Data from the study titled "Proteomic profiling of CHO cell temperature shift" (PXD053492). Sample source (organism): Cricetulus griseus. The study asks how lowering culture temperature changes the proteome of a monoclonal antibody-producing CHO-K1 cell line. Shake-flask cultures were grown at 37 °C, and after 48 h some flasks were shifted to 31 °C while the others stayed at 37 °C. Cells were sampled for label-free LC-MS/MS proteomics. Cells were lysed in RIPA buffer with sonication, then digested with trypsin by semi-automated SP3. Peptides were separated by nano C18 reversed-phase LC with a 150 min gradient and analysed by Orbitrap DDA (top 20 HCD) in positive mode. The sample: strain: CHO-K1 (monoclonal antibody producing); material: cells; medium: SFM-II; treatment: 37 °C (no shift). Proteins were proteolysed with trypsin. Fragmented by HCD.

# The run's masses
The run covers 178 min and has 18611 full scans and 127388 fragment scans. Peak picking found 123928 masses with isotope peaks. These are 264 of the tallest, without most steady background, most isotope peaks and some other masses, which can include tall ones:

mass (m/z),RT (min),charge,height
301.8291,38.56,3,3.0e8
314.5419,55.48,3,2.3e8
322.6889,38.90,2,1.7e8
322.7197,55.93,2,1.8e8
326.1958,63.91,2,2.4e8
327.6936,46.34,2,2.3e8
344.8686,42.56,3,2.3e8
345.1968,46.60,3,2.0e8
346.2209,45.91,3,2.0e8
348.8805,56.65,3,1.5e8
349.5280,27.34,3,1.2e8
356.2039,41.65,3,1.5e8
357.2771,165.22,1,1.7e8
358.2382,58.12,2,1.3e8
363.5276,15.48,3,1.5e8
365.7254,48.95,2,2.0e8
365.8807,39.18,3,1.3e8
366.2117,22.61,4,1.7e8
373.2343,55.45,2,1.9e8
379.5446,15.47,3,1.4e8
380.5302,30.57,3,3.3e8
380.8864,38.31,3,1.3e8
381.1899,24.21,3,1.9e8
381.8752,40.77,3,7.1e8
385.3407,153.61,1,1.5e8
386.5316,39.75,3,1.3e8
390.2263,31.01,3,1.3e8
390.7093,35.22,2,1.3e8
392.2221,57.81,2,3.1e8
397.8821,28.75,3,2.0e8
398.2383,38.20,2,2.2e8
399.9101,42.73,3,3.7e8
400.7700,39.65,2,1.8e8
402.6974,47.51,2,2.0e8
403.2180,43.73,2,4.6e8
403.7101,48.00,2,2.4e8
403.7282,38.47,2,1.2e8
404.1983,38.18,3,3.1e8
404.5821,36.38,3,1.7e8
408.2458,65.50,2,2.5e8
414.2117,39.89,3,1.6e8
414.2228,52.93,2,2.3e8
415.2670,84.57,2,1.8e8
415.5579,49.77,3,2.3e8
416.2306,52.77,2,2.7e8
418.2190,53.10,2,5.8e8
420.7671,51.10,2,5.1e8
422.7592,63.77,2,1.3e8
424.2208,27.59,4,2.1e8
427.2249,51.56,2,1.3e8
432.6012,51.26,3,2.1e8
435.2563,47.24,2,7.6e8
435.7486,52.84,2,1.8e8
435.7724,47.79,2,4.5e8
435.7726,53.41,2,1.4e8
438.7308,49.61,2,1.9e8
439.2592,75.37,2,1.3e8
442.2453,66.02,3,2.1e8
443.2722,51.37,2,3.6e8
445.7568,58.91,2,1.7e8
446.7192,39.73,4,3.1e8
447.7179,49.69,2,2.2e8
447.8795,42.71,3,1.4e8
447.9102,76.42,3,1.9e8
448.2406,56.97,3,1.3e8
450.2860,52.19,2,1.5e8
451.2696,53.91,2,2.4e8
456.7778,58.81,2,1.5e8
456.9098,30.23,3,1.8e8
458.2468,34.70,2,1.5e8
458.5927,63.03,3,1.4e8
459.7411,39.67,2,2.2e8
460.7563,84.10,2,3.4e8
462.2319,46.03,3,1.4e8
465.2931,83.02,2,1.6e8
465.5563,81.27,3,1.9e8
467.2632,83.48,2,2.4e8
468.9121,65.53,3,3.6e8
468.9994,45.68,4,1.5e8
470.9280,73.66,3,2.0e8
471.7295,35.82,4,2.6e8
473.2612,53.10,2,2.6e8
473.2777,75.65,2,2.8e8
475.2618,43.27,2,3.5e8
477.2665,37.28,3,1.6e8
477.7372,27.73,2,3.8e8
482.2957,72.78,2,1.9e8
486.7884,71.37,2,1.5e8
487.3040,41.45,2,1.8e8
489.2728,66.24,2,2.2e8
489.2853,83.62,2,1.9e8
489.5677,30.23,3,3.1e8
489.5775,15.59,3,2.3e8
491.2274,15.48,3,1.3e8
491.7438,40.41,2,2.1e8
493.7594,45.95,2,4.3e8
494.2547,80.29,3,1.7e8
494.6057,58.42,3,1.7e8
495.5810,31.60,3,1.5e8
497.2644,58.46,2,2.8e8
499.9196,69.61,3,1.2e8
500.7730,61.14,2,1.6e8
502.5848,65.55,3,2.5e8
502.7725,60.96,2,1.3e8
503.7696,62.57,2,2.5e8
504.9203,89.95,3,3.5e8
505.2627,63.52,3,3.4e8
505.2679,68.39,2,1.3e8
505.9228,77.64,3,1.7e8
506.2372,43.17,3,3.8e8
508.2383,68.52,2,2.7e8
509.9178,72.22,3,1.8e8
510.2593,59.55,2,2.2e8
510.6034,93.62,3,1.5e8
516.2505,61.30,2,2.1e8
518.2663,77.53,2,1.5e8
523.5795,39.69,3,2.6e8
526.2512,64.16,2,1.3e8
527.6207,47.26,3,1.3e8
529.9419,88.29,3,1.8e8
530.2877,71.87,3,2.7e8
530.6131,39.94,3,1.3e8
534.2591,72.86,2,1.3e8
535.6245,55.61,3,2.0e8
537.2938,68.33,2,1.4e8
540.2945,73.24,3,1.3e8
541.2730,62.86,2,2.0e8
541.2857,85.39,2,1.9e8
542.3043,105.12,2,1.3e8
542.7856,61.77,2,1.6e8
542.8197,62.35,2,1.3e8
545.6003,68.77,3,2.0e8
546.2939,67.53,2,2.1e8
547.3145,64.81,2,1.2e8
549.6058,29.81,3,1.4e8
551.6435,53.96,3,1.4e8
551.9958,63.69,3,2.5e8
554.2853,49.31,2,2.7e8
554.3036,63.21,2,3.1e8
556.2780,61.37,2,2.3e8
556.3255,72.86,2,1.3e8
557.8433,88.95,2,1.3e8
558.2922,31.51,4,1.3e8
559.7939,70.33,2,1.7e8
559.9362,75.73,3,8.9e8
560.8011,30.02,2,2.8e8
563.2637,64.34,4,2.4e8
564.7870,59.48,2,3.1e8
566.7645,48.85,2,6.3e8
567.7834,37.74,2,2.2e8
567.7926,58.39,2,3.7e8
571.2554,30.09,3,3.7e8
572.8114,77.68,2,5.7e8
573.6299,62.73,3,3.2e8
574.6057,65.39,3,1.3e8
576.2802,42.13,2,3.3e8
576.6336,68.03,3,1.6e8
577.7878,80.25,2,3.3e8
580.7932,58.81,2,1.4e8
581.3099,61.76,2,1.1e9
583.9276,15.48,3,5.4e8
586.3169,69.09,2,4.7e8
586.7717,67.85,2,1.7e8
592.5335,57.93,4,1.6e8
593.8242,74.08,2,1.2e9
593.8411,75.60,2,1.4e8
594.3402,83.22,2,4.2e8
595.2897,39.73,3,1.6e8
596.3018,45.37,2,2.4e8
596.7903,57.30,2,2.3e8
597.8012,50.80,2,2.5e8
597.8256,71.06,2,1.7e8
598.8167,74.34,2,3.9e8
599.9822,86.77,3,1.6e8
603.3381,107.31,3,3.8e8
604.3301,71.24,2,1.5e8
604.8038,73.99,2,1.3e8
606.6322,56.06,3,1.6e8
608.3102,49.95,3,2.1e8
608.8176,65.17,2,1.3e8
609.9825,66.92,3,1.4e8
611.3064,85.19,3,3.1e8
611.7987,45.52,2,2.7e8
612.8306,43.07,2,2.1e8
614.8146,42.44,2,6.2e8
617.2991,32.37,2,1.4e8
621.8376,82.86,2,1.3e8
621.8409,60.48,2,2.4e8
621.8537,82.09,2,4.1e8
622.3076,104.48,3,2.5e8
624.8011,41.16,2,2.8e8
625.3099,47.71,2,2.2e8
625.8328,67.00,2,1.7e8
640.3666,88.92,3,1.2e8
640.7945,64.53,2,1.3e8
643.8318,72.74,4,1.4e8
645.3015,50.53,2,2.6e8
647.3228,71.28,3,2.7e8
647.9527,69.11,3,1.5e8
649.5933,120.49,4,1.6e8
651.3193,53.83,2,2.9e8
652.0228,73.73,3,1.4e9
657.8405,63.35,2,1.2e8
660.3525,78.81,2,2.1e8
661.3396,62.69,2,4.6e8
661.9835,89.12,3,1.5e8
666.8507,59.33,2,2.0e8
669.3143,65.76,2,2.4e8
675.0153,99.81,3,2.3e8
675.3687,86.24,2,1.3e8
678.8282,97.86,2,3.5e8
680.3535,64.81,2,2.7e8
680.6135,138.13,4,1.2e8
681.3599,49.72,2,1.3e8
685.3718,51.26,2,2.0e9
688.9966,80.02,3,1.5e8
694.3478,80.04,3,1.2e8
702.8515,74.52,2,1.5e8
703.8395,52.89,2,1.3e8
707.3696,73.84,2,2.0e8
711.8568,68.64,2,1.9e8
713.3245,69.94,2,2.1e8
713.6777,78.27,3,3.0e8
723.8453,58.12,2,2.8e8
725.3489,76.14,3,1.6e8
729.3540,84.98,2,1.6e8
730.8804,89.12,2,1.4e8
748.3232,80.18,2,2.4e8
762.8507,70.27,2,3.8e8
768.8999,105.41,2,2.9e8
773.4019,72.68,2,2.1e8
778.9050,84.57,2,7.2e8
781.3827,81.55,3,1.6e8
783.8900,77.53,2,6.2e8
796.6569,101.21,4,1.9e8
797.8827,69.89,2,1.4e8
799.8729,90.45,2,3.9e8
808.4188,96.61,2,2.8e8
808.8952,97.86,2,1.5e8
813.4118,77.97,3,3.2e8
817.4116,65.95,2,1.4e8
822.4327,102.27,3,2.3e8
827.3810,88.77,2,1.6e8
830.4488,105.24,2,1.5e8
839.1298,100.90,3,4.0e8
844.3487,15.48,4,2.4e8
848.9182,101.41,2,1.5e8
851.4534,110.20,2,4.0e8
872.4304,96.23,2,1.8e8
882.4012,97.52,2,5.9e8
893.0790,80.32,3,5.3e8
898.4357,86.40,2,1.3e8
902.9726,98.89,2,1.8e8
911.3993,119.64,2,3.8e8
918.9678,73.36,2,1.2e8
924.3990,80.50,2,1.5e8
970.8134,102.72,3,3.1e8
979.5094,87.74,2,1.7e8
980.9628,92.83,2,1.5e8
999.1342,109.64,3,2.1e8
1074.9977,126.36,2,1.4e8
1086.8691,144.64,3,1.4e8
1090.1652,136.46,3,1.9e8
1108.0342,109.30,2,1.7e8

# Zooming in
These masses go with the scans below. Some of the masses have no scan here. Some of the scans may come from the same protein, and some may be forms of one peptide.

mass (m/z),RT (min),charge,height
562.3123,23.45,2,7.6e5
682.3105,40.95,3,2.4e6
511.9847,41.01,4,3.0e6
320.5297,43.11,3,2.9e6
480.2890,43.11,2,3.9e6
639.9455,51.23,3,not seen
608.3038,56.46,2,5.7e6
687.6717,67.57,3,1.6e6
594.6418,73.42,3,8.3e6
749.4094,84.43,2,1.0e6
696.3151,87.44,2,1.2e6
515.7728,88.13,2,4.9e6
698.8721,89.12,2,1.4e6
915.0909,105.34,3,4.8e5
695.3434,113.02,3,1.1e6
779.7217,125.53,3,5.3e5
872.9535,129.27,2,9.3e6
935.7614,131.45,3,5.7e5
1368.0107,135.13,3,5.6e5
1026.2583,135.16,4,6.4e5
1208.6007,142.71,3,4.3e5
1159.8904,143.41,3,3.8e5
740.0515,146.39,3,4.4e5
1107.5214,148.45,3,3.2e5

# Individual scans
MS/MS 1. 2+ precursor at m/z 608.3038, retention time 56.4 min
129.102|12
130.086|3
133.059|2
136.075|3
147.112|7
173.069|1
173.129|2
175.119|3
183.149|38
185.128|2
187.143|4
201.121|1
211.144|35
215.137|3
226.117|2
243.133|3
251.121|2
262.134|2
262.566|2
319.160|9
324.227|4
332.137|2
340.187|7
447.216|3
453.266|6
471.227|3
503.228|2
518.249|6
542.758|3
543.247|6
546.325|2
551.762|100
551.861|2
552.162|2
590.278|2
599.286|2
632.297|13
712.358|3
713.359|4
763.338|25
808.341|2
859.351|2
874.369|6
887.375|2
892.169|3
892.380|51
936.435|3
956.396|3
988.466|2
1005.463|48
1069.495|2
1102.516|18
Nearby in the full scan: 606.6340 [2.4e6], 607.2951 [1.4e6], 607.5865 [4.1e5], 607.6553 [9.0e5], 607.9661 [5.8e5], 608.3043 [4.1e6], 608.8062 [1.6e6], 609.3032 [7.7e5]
Sequence: LPLEMNAQGDK
Confidence: 0.99
Protein: Testin (Tes, G3H9I6)
Assignments: 551.762: y10 2+, 892.380: y8, 1005.463: y9, 183.149: a2, 211.144: b2, 763.338: y7, 1102.516: y10, 632.297: y6, 129.102: y1-H2O, 319.160: y3, 147.112: y1, 340.187: internal PLE, 874.369: y8-H2O, 453.266: b4, 543.247: y10-NH3 2+, 324.227: b3, 243.133: internal LE, 215.137: internal LE-CO, 447.216: y4, 130.086: y1-NH3, 471.227: internal PLEM, 542.758: y10-H2O 2+, 1069.495: b10, 251.121: y5-NH3 2+

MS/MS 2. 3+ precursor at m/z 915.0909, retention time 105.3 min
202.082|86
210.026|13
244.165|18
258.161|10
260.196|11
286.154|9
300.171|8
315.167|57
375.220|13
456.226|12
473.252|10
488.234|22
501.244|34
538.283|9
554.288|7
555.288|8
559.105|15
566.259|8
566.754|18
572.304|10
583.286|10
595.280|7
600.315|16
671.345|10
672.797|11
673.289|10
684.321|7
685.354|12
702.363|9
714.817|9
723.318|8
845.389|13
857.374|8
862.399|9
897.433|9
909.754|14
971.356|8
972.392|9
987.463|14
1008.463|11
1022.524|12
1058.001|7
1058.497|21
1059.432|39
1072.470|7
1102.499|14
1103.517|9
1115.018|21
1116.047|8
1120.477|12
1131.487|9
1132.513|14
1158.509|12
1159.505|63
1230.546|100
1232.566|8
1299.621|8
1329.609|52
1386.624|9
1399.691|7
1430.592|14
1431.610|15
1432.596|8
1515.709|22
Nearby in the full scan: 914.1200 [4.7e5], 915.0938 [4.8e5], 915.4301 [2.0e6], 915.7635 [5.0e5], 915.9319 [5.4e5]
Sequence: NSNSLLTLDELIDQDDC(cam)ISHSEPK
Confidence: 0.90
Protein: Zinc finger protein 638 isoform X7 (Znf638, A0A9J7H4C5)
Assignments: 202.082: b2, 244.165: y2, 1430.592: y12, 1058.001: y18 2+, 684.321: y6, 1072.470: y9
Likely also present: SNIWVAGDAAC(cam)FYDIK/2 at m/z 915.43, with 260.196: y2, 315.167: b3, 501.244: b4, 538.283: y4, 600.315: b5, 685.354: y5, 845.389: y6, 987.463: y8, 1159.505: y10, 1230.546: y11, 1329.609: y12

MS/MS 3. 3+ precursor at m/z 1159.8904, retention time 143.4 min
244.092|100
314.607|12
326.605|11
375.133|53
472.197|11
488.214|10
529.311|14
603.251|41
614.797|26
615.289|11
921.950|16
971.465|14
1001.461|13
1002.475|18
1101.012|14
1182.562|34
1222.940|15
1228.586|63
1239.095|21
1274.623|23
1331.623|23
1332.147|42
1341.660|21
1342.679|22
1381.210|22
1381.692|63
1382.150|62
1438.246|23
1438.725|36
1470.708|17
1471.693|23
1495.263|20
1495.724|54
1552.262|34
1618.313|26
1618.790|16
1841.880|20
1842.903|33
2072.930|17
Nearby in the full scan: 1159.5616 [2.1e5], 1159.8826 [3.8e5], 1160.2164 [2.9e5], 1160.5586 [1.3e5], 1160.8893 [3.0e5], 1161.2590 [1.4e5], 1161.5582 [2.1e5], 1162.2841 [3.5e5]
Sequence: NEMLDIVDAIYQMVGN(deam)TVELPEEENTPEKR
Confidence: 0.80
Could also be: something unlisted (confidence 0.20)
Protein: Neuronal calcium sensor 1 (Ncs1, A0A8C2MZP2), if the peptide is right
Assignments: 244.092: b2, 1228.586: y10, 1495.724: y26 2+, 375.133: b3, 1332.147: y23 2+, 603.251: b5, 1182.562: y20 2+, 1552.262: y27 2+, 1842.903: y16, 614.797: y10 2+, 1274.623: y22 2+, 1239.095: y21 2+, 1341.660: y11, 1002.475: y8, 1470.708: y12, 921.950: y16 2+, 1101.012: y19 2+, 529.311: y4, 971.465: y17 2+, 1001.461: b9, 488.214: b4

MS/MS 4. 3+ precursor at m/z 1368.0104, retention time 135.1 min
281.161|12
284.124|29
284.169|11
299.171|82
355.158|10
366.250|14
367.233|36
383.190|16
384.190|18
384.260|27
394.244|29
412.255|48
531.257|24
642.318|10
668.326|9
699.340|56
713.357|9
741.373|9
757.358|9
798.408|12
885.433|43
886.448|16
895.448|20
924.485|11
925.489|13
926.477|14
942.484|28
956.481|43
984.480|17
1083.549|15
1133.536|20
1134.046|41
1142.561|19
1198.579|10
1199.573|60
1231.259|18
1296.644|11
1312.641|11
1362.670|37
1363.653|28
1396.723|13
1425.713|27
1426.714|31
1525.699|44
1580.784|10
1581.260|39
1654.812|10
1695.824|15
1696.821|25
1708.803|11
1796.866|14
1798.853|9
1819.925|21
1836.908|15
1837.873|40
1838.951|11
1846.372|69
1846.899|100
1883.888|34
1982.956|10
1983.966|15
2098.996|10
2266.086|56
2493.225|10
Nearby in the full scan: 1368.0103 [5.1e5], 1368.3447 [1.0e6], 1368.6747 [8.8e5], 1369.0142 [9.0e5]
Sequence: QLGIPTANFPEQVVDNLPADVSTGIYYGWASVGSGDVHK
Confidence: 0.99
Protein: Riboflavin kinase (Rfk, A0A8C2LZT1)
Assignments: 299.171: b3, 1199.573: y12, 2266.086: y22, 699.340: y7, 412.255: b4, 1525.699: y14, 956.481: y10, 885.433: y9, 1134.046: y22 2+ 13C, 1362.670: y13, 1883.888: y18, 394.244: b4-H2O, 284.124: internal PAD, 384.260: a4, 1696.821: y16 13C, 531.257: internal PTANF, 1819.925: b17-NH3, 1133.536: y22 2+, 1142.561: y11, 384.190: internal PTAN, 383.190: internal PADV, 1983.966: y19 13C, 1695.824: y16, 1836.908: y35-H2O 2+, 1796.866: y17, 925.489: b9-NH3, 281.161: b3-H2O, 798.408: y8, 284.169: y2, 924.485: b9-H2O, 1296.644: b12, 642.318: y6, 2493.225: y24, 355.158: internal PEQ, 1982.956: y19, 1580.784: y30 2+, 668.326: internal PEQVVD

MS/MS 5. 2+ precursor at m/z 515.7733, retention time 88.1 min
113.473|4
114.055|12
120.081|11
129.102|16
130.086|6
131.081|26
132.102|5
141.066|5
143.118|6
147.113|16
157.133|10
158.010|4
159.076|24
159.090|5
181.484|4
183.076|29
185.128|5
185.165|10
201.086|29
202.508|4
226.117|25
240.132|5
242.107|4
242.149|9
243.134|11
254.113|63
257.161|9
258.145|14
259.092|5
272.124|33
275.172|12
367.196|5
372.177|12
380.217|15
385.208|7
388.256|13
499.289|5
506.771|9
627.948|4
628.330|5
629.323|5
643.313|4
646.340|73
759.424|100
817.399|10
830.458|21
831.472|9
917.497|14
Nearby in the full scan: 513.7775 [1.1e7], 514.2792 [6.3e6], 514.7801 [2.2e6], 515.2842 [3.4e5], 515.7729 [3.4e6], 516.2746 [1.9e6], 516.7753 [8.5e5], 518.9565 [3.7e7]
Sequence: (ac)-ASALEELQK
Confidence: 0.99
Protein: Calcyclin-binding protein (Cacybp, A0A8C2MRA1)
Assignments: 759.424: y6, 646.340: y5, 254.113: b3-H2O, 272.124: b3, 183.076: b2-H2O, 201.086: b2, 131.081: internal SA-CO, 159.076: internal SA, 830.458: y7, 129.102: y1-H2O, 147.113: y1, 380.217: y6 2+, 258.145: y2-NH3, 917.497: y8, 388.256: y3, 275.172: y2, 372.177: internal LEE, 114.055: b1, 243.134: internal LE, 157.133: internal AL-CO, 506.771: p-H2O 2+, 242.149: internal LQ, 257.161: y2-H2O, 385.208: b4, 130.086: y1-NH3, 499.289: y4-H2O, 141.066: internal SA-H2O, 367.196: b4-H2O, 629.323: y5-NH3, 185.128: internal AL, 628.330: y5-H2O, 259.092: internal EE

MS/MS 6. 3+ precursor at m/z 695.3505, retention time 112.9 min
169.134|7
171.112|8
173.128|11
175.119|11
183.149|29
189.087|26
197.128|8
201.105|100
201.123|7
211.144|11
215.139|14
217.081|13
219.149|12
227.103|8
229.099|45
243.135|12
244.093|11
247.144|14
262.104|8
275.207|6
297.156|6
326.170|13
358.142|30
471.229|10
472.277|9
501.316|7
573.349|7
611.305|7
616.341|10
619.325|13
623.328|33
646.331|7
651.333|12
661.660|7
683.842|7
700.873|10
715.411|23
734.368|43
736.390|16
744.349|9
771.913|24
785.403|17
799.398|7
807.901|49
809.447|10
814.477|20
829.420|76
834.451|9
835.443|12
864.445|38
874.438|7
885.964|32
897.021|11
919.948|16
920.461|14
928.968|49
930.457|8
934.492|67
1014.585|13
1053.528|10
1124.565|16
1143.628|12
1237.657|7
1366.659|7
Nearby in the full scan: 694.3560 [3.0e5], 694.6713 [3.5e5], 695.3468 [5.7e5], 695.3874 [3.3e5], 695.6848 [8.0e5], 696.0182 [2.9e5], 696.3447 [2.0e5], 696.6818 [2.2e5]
Sequence: SEPLDAAVIEEELDELRR
Confidence: 0.99
Protein: Nesprin-1 (Syne1, A0A9J7K3N8)
Assignments: 829.420: y14 2+, 934.492: y16 2+, 623.328: y16 3+, 885.964: y15 2+, 189.087: a2, 771.913: y13 2+, 736.390: y12 2+, 217.081: b2, 326.170: internal PLD, 651.333: y10 2+, 175.119: y1, 700.873: y11 2+, 573.349: y4

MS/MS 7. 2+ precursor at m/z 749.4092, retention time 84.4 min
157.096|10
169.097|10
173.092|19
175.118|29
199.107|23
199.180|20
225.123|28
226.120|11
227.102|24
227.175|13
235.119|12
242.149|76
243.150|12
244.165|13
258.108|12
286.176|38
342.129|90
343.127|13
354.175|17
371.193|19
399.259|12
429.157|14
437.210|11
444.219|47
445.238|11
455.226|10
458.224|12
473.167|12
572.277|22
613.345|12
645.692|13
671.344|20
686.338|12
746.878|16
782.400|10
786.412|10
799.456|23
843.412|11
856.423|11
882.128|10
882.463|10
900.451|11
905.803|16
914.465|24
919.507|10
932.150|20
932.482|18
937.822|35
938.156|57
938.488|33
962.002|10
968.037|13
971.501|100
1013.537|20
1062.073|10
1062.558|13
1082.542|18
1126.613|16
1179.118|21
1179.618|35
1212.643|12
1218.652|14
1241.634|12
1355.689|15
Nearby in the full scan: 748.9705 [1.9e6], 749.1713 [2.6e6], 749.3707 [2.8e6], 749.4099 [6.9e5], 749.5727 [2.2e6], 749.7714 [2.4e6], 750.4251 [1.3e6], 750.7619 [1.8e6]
Sequence: TAILQPGIAEDLEK
Confidence: 0.90
Protein: Lysophosphatidic acid phosphatase type 6 (I79_004478, G3H2Q8)
Assignments: 971.501: y9, 286.176: b3, 173.092: b2, 1082.542: y10-NH3, 686.338: y6-H2O, 399.259: b4, 1212.643: y11
Likely also present: LQESPEDMPAGQTPHTVVLFAHNDLVDKVQPGDR/5 at m/z 748.97, with 175.118: y1, 242.149: b2, 371.193: b3, 444.219: y4, 458.224: b4, 572.277: y5, 671.344: y6, 914.465: y8, 1013.537: y9, 1126.613: y10, 1355.689: y12

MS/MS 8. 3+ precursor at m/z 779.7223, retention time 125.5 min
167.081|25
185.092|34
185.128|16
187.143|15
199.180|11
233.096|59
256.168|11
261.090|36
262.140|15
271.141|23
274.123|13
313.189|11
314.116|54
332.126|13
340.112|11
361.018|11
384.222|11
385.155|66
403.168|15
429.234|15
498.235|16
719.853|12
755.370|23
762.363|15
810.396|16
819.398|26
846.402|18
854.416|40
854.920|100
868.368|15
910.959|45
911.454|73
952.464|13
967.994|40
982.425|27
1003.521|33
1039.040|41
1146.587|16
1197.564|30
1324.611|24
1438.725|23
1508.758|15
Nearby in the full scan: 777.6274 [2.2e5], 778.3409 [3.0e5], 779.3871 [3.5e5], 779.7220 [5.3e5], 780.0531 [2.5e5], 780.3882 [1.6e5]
Sequence: EMAALIAQ(deam)ALQTINYGRDDDK
Confidence: 0.35
Could also be: EMAALIAQALQ(deam)TINYGRDDDK (confidence 0.35); something unlisted (confidence 0.30)
Protein: inositol-phosphate phosphatase (I79_012096, G3HMW7), if the peptide is right
Assignments (first sequence): 854.920: y15 2+, 911.454: y16 2+, 385.155: b4-H2O, 233.096: a2, 314.116: b3-H2O, 1039.040: y19 2+, 967.994: y17 2+, 261.090: b2, 1003.521: y18 2+, 982.425: y8, 819.398: y14 2+, 1324.611: y11, 846.402: y15-NH3 2+, 810.396: y14-H2O 2+, 185.128: internal AL, 498.235: b5-H2O, 403.168: b4, 262.140: y2, 868.368: y7, 1508.758: y13, 332.126: b3, 274.123: internal MAA, 256.168: internal AAL, 313.189: internal ALQ

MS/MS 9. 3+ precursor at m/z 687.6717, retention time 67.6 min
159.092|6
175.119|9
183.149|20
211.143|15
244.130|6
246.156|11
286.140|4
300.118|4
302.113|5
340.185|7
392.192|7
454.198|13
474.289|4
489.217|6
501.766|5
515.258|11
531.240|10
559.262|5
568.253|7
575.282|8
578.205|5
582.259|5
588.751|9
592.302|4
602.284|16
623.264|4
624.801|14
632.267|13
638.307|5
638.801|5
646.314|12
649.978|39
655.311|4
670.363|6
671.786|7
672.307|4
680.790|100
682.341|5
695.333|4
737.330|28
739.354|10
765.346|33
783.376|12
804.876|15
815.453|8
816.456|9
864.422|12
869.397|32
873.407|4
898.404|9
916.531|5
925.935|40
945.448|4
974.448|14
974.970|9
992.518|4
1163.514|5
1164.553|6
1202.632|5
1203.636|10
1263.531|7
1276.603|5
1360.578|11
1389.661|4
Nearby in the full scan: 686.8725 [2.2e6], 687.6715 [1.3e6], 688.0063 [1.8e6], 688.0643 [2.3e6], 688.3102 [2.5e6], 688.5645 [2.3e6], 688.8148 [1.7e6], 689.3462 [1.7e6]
Compared with scan 1, this peptide measures about 845.40 Da heavier. The peaks in common include that scan's b2. Shifted by that mass, divided by the ion's charge: that scan's y1 to 992.518 (y9 here), y3 to 1164.553 (y11 here), y10 2+ to 974.448 (y18 2+ here).
Sequence: LPLEMNAQGDKVYSPAGDR
Confidence: 0.99
Protein: Testin (Tes, G3H9I6)
Assignments: 925.935: y17 2+, 649.978: y18 3+, 765.346: y7, 869.397: y16 2+, 183.149: a2, 602.284: y6, 804.876: y15 2+, 211.143: b2, 974.448: y18 2+, 864.422: y8, 515.258: y5, 739.354: y14 2+, 175.119: y1, 340.185: internal PLE, 1164.553: y11, 682.341: y13 2+, 638.307: y12-NH3 2+, 992.518: y9
Likely also present: MDKEETKDWILPSDYDHAEAEAR/4 at m/z 688.06, with 246.156: y2, 646.314: y6, 783.376: y7, 898.404: y8, 1360.578: y12, 1389.661: b11

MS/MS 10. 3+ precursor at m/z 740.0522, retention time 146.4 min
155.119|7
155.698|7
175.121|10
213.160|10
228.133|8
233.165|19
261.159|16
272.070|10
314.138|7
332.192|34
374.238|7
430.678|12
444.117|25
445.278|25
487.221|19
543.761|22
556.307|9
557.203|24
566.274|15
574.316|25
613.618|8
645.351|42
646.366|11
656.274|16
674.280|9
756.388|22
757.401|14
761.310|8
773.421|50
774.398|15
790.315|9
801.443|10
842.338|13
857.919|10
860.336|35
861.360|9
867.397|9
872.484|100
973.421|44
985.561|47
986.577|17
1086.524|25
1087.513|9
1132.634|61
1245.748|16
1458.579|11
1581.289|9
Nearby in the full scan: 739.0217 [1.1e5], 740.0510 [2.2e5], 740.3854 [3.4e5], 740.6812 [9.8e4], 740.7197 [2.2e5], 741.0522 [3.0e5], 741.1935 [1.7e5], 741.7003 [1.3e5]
Sequence: EC(cam)DGLVDALIFIVQAEIGQK
Confidence: 0.99
Protein: Catenin delta 1 (Ctnnd1, A0A8C2LRW3)
Assignments: 872.484: y8, 1132.634: y10, 773.421: y7, 985.561: y9, 973.421: b9, 645.351: y6, 860.336: b8, 332.192: y3, 444.117: b4-H2O, 445.278: y4, 1086.524: b10, 574.316: y5, 557.203: b5-H2O, 756.388: y7-NH3, 233.165: internal IF-CO, 261.159: internal IF, 656.274: b6-H2O, 842.338: b8-H2O, 213.160: internal LV, 272.070: b2-H2O, 674.280: b6, 556.307: y5-H2O, 228.133: internal VQ

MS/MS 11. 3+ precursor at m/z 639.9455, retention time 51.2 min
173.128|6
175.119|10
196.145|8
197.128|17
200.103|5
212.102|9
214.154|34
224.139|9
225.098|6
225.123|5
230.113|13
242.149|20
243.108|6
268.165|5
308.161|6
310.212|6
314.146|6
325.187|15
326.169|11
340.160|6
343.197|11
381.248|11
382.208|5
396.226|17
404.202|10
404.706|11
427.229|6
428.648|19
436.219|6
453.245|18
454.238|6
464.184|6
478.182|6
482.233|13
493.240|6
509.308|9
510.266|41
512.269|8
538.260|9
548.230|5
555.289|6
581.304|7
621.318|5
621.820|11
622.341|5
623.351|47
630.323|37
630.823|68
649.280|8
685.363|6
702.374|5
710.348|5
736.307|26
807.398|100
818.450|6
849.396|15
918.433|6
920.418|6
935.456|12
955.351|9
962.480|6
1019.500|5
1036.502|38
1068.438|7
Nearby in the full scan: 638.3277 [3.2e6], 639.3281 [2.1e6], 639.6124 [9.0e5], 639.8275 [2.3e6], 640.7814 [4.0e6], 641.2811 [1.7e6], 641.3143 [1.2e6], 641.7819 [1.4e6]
Sequence: C(cam)GQEEHDVLLSTEEDR with an M+1 precursor
Confidence: 0.90
Protein: Testin (Tes, G3H9I6)
Assignments: 736.307: y6, 428.648: b7 2+, 849.396: y7, 175.119: y1, 955.351: b8, 649.280: y5, 1068.438: b9, 962.480: y8, 478.182: b8 2+, 548.230: y4

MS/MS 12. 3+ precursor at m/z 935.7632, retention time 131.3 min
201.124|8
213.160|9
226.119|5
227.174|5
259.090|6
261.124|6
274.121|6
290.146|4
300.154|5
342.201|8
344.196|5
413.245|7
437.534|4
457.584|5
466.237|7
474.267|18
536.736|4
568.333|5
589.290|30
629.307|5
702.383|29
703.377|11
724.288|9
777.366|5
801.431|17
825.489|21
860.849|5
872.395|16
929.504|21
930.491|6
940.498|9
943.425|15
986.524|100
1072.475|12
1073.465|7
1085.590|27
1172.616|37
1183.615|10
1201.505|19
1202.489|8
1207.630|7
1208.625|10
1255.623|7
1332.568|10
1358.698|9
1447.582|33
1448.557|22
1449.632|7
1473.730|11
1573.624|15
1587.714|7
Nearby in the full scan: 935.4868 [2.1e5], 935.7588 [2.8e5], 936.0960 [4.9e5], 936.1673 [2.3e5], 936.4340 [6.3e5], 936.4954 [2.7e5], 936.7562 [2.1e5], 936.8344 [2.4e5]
Sequence: SLHGAYGDAAEEMDWSVGQVLDALDR
Confidence: 0.99
Protein: Steryl-sulfatase (LOC113838854, A0A9J7K1Z7)
Assignments: 986.524: y9, 1172.616: y11, 1447.582: b14, 589.290: y5, 702.383: y6, 1085.590: y10, 929.504: y8, 1201.505: b12, 474.267: y4, 801.431: y7, 872.395: b9, 943.425: b10, 1072.475: b11, 1473.730: y13, 1332.568: b13, 213.160: internal VL, 1358.698: y12, 724.288: b14 2+, 201.124: b2, 466.237: b5, 259.090: internal EE, 629.307: b6, 860.849: b16 2+, 300.154: internal LDA, 290.146: y2, 536.736: b11 2+

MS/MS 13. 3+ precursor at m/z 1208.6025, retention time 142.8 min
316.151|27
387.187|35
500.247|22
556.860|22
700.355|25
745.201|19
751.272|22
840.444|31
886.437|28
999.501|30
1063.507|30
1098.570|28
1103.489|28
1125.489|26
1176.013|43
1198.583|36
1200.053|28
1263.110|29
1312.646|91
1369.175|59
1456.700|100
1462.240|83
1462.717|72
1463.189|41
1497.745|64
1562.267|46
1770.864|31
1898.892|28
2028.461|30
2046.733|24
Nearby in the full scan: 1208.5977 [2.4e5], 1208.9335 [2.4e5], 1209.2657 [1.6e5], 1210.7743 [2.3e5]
Sequence: SLDALEAWIVEAEALLQAQDPTHSSDLSSIQER with an M+1 precursor
Confidence: 0.90
Protein: Nesprin-1 (Syne1, A0A9J7K3N8)
Assignments: 1456.700: y13, 1312.646: y24 2+, 1462.240: y26 2+, 1497.745: y27 2+, 1369.175: y25 2+, 1562.267: y28 2+, 1198.583: y22 2+, 387.187: b4, 999.501: b9, 1263.110: y23 2+, 1098.570: b10, 1898.892: y17, 886.437: b8, 316.151: b3, 700.355: b7, 500.247: internal LEAW

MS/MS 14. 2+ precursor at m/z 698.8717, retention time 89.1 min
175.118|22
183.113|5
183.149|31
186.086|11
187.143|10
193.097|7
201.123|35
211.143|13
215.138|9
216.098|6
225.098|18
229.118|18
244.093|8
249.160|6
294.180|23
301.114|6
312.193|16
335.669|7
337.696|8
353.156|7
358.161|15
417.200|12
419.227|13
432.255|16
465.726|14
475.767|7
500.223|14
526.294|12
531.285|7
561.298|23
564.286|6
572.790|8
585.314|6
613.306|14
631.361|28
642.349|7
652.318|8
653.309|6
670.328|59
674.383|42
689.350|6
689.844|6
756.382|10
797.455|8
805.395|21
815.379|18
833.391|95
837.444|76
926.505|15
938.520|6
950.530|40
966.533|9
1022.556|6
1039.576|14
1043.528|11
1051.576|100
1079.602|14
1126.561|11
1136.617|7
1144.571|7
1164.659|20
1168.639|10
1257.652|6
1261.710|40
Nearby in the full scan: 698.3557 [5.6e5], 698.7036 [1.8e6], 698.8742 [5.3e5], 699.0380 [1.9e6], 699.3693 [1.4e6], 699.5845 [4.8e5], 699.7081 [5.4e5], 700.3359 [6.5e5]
Sequence: DLEIERPILGQN
Confidence: 0.99
Protein: Protein NDRG3 (LOC100754366, A0A9J7G7Z1)
Assignments: 201.123: a2, 229.118: b2, 358.161: b3, 926.505: y8, 1039.576: y9, 1079.602: b9, 756.382: b6, 1168.639: y10, 966.533: b8, 797.455: y7, 244.093: y2-NH3, 1136.617: b10, 301.114: y3-NH3, 1022.556: y9-NH3

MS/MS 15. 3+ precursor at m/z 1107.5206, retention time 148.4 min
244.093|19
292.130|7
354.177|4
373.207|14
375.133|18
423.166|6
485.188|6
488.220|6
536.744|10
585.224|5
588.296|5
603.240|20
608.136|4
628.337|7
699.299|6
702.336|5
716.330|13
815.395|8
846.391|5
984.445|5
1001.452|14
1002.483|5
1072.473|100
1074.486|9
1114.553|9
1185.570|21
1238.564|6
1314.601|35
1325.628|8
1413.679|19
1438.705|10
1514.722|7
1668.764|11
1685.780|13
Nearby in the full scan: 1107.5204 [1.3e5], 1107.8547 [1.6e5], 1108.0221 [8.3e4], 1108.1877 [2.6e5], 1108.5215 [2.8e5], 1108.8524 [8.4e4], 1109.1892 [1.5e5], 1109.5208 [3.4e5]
Sequence: NEMLDIVDAIYQMVGNTVELPEEENTPEK
Confidence: 0.99
Protein: Neuronal calcium sensor 1 (Ncs1, A0A8C2MZP2)
Assignments: 1072.473: y9, 1314.601: y11, 1185.570: y10, 603.240: b5, 244.093: b2, 1413.679: y12, 375.133: b3, 373.207: y3, 1001.452: b9, 716.330: b6, 1685.780: y15, 1668.764: y15-NH3, 536.744: y9 2+, 1114.553: b10, 815.395: b7, 1514.722: y13, 292.130: internal YQ, 699.299: b6-NH3, 485.188: internal PEEE, 488.220: b4, 588.296: y5, 984.445: b9-NH3, 846.391: y7, 585.224: b5-H2O

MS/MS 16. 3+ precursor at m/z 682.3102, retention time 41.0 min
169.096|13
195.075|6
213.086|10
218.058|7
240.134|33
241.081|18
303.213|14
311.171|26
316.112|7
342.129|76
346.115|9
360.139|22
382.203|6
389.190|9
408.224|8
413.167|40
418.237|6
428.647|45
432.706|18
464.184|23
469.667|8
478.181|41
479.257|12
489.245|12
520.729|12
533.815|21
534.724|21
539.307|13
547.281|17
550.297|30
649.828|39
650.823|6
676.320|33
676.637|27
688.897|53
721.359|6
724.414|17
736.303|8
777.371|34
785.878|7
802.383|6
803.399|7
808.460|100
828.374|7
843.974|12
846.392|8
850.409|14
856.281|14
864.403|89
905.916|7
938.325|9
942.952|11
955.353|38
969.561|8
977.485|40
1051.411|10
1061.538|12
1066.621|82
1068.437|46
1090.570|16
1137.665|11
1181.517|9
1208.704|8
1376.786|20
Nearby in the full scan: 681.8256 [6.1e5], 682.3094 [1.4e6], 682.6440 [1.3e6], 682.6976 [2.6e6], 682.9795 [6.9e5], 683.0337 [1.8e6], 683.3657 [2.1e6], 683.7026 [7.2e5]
Sequence: C(cam)GQEEHDVLLSTEEDRK
Confidence: 0.99
Protein: Testin (Tes, G3H9I6)
Assignments: 864.403: y7, 342.129: internal TEE-H2O, 1068.437: b9, 428.647: b7 2+, 478.181: b8 2+, 977.485: y8, 955.353: b8, 777.371: y6, 676.320: y5, 676.637: p-NH3 3+, 360.139: internal TEE, 534.724: b9 2+, 432.706: y7 2+, 547.281: y4, 1090.570: y9, 850.409: y14 2+, 303.213: y2, 856.281: b7, 489.245: y8 2+, 942.952: y16 2+, 1051.411: b9-NH3, 346.115: b3, 389.190: y6 2+, 1181.517: b10, 938.325: b8-NH3, 846.392: y7-H2O, 469.667: b8-NH3 2+, 218.058: b2, 785.878: y13 2+, 905.916: y15-NH3 2+, 721.359: y12 2+, 418.237: y3

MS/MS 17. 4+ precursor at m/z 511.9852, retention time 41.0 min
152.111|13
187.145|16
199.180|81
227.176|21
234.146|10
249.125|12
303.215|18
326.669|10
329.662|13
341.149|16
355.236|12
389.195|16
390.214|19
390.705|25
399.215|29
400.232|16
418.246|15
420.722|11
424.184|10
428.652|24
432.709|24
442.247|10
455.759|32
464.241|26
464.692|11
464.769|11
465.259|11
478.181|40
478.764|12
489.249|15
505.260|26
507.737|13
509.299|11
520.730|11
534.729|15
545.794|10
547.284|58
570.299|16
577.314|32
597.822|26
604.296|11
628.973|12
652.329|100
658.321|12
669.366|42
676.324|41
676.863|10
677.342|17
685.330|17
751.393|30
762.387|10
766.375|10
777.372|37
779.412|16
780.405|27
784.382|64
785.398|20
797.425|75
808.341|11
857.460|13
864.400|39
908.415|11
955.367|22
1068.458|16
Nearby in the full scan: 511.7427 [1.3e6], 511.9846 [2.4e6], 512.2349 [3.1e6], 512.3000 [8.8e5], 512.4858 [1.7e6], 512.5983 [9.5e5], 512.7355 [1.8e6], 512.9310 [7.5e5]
The same neutral mass as scan 16, at another charge and at about the same time. Shared peaks include that scan's y3, y4, y5, y6, y6 2+, y7, y7 2+ and y8 2+.
Sequence: C(cam)GQEEHDVLLSTEEDRK
Confidence: 0.99
Protein: Testin (Tes, G3H9I6)
Assignments: 547.284: y4, 676.324: y5, 478.181: b8 2+, 864.400: y7, 777.372: y6, 432.709: y7 2+, 428.652: b7 2+, 955.367: b8, 303.215: y2, 400.232: y3-H2O, 389.195: y6 2+, 1068.458: b9, 534.729: b9 2+, 489.249: y8 2+, 418.246: y3, 507.737: p-NH3 4+, 152.111: y2 2+, 329.662: y5-H2O 2+, 658.321: y5-H2O, 628.973: y16 3+, 545.794: y9 2+

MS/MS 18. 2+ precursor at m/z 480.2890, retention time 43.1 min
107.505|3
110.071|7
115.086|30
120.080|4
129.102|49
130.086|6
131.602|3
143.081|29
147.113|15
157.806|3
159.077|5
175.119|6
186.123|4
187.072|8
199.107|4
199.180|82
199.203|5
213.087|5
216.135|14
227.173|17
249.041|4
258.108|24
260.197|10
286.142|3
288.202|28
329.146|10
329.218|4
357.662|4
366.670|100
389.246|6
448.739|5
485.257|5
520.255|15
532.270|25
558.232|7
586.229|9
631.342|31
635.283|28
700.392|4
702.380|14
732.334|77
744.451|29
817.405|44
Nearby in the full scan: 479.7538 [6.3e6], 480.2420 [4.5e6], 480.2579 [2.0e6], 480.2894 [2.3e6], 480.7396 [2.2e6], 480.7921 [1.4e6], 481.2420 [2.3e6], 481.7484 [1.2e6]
Sequence: SKIEIEIK
Confidence: 0.90
Protein: Calcyclin-binding protein (Cacybp, A0A8C2MRA1)
Assignments: 129.102: y1-H2O, 744.451: y6, 147.113: y1, 216.135: b2, 260.197: y2, 130.086: y1-NH3, 329.218: b3, 700.392: b6, 199.107: b2-NH3

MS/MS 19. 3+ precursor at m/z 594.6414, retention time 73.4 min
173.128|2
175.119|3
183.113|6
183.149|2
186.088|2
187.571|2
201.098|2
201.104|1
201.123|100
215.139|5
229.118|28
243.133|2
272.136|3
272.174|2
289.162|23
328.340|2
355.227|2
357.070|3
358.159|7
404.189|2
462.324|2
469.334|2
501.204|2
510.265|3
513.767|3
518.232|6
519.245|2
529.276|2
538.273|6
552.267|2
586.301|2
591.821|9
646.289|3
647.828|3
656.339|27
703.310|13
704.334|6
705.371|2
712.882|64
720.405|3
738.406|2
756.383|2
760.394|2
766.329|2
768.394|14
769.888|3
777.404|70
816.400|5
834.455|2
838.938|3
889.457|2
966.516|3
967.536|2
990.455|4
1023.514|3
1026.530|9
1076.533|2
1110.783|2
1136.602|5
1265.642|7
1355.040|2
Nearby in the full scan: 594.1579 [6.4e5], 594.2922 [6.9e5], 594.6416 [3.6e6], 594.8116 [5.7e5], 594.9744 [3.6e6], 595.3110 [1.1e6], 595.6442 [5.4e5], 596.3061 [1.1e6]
Relative to scan 14, the neutral mass is about 385.17 Da heavier. The peaks in common include scan 14's b2, b3, b6 and b8.
Sequence: DLEIERPILGQNDNR
Confidence: 0.99
Protein: Protein NDRG3 (LOC100754366, A0A9J7G7Z1)
Assignments: 201.123: a2, 777.404: y13 2+, 712.882: y12 2+, 229.118: b2, 656.339: y11 2+, 289.162: y2, 768.394: y13-H2O 2+, 703.310: y6, 591.821: y10 2+, 1026.530: y9, 358.159: b3, 518.232: y4, 816.400: y7, 215.139: internal LE-CO, 646.289: y5, 966.516: b8, 175.119: y1, 513.767: y9 2+, 272.136: y2-NH3, 647.828: y11-NH3 2+, 243.133: internal LE, 404.189: y3, 501.204: y4-NH3, 756.383: b6, 186.088: internal GQ

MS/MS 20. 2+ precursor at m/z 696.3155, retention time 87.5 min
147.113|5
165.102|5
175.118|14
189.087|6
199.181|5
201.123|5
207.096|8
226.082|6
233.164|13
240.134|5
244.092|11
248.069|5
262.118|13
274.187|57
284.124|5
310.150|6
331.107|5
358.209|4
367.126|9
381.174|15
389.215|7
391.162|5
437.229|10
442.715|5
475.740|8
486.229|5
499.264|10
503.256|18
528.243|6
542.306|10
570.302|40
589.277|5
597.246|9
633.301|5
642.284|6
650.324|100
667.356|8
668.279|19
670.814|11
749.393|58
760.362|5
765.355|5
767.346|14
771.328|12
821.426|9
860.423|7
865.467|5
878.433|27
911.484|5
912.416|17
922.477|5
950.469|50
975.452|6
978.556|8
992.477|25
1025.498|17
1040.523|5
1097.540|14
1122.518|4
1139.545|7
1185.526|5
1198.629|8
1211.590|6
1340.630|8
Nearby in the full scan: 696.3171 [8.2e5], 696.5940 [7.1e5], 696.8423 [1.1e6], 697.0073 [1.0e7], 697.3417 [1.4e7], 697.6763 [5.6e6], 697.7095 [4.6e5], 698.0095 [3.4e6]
Sequence: LWHPAC(cam)FIC(cam)ST
Confidence: 0.80
Could also be: something unlisted (confidence 0.20)
Protein: Testin (Tes, G3H9I6), if the peptide is right
Assignments: 912.416: b7, 1025.498: b8, 437.229: b3, 367.126: y3, 207.096: y2, 189.087: y2-H2O, 765.355: b6, 1185.526: b9

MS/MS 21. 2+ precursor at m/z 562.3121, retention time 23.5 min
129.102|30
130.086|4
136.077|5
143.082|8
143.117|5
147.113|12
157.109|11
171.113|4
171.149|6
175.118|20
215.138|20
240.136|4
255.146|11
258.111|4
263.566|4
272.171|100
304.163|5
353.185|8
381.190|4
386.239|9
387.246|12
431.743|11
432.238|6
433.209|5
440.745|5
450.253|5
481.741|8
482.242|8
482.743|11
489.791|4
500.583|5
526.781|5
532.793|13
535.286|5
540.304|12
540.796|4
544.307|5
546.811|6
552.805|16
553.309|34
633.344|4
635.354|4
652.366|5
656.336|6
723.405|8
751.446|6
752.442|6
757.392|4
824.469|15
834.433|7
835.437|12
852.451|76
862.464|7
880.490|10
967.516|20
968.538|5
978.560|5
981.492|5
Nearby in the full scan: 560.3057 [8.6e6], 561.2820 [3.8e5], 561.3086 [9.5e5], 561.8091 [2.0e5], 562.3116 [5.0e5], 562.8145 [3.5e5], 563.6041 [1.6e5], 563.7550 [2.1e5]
Sequence: RPLTPASEPR
Confidence: 0.99
Protein: Steryl-sulfatase (LOC113838854, A0A9J7K1Z7)
Assignments: 272.171: y2, 852.451: b8, 553.309: p-H2O 2+, 175.118: y1, 215.138: internal LT, 967.516: y9, 835.437: b8-NH3, 255.146: y2-NH3, 157.109: y1-H2O, 723.405: b7, 834.433: b8-H2O, 656.336: y6, 757.392: y7

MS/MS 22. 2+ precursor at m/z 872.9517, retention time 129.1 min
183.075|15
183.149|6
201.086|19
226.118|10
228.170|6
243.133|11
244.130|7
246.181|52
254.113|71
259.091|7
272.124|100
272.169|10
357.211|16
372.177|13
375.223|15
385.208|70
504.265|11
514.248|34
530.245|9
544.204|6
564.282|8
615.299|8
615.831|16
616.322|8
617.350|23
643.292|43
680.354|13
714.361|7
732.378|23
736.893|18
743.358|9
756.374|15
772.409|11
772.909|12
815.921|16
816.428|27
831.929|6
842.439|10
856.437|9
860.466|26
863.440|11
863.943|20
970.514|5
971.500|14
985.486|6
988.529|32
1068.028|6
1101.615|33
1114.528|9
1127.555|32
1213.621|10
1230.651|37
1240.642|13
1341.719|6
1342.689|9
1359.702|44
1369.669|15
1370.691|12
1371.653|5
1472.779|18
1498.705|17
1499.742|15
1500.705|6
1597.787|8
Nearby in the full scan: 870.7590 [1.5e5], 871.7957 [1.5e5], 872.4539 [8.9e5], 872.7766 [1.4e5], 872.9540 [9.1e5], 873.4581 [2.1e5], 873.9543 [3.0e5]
Sequence: (carb)-ASALEELQKDLEEVK
Confidence: 0.85
Could also be: something unlisted (confidence 0.15)
Protein: Calcyclin-binding protein (Cacybp, A0A8C2MRA1)
Assignments: 246.181: y2, 1359.702: y11, 1230.651: y10, 1101.615: y9, 988.529: y8, 816.428: y14 2+ 13C, 860.466: y7, 617.350: y5, 732.378: y6, 863.943: p-H2O 2+, 736.893: y12 2+, 1472.779: y12, 357.211: y3-H2O, 815.921: y14 2+, 615.831: y10 2+, 375.223: y3, 971.500: y8-NH3, 372.177: internal LEE, 680.354: y11 2+, 1370.691: b12, 772.909: y13 2+ 13C, 243.133: internal LE, 504.265: y4, 772.409: y13 2+, 1213.621: y10-NH3, 1342.689: y11-NH3, 714.361: y6-H2O, 259.091: internal EE, 244.130: internal KD, 228.170: y2-H2O, 970.514: y8-H2O

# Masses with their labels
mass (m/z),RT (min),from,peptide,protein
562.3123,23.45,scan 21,RPLTPASEPR,Steryl-sulfatase (A0A9J7K1Z7)
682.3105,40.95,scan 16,C(cam)GQEEHDVLLSTEEDRK,Tes
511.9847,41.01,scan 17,C(cam)GQEEHDVLLSTEEDRK,Tes
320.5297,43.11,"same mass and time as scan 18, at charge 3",SKIEIEIK,Cacybp
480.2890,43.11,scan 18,SKIEIEIK,Cacybp
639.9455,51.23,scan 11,C(cam)GQEEHDVLLSTEEDR with an M+1 precursor,Tes
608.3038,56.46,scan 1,LPLEMNAQGDK,Tes
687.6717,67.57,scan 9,LPLEMNAQGDKVYSPAGDR,Tes
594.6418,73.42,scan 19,DLEIERPILGQNDNR,Protein NDRG3 (A0A9J7G7Z1)
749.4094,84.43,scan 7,TAILQPGIAEDLEK,Lysophosphatidic acid phosphatase type 6 (G3H2Q8)
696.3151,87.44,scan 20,LWHPAC(cam)FIC(cam)ST (uncertain),"Tes, if the peptide is right"
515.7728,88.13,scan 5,(ac)-ASALEELQK,Cacybp
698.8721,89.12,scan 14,DLEIERPILGQN,Protein NDRG3 (A0A9J7G7Z1)
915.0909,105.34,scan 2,NSNSLLTLDELIDQDDC(cam)ISHSEPK,Znf638
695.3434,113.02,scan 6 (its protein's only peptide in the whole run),SEPLDAAVIEEELDELRR,Syne1 (rests on one peptide)
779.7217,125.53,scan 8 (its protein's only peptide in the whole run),EMAALIAQ(deam)ALQTINYGRDDDK (only a guess),"inositol-phosphate phosphatase (G3HMW7), if the peptide is right (rests on one peptide)"
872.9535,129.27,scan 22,(carb)-ASALEELQKDLEEVK,Cacybp
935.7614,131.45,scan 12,SLHGAYGDAAEEMDWSVGQVLDALDR,Steryl-sulfatase (A0A9J7K1Z7)
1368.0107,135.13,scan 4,QLGIPTANFPEQVVDNLPADVSTGIYYGWASVGSGDVHK,Rfk
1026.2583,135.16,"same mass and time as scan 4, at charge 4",QLGIPTANFPEQVVDNLPADVSTGIYYGWASVGSGDVHK,Rfk
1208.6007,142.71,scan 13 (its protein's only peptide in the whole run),SLDALEAWIVEAEALLQAQDPTHSSDLSSIQER with an M+1 precursor,Syne1 (rests on one peptide)
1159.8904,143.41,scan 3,NEMLDIVDAIYQMVGN(deam)TVELPEEENTPEKR (uncertain),"Ncs1, if the peptide is right"
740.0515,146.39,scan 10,EC(cam)DGLVDALIFIVQAEIGQK,Ctnnd1
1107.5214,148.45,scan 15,NEMLDIVDAIYQMVGNTVELPEEENTPEK,Ncs1

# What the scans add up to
- Scans 1, 9, 11, 16 and 17: 4 peptides of Testin (Tes, G3H9I6). These scans cover residues 46-62 and 194-212 of its 414 residues. Scan 20 may belong here too.
- Scans 5, 18 and 22: 3 peptides of Calcyclin-binding protein (Cacybp, A0A8C2MRA1). These scans cover residues 2-16 and 36-43 of its 229 residues.
- Scans 6 and 13: 2 peptides of Nesprin-1 (Syne1, A0A9J7K3N8). These scans cover residues 7349-7381 and 8166-8183 of its 8807 residues.
- Scans 12 and 21: 2 peptides of Steryl-sulfatase (LOC113838854, A0A9J7K1Z7). These scans cover residues 371-396 and 581-590 of its 647 residues.
- Scans 14 and 19: 2 peptides of Protein NDRG3 (LOC100754366, A0A9J7G7Z1). These scans cover residues 234-248 of its 375 residues.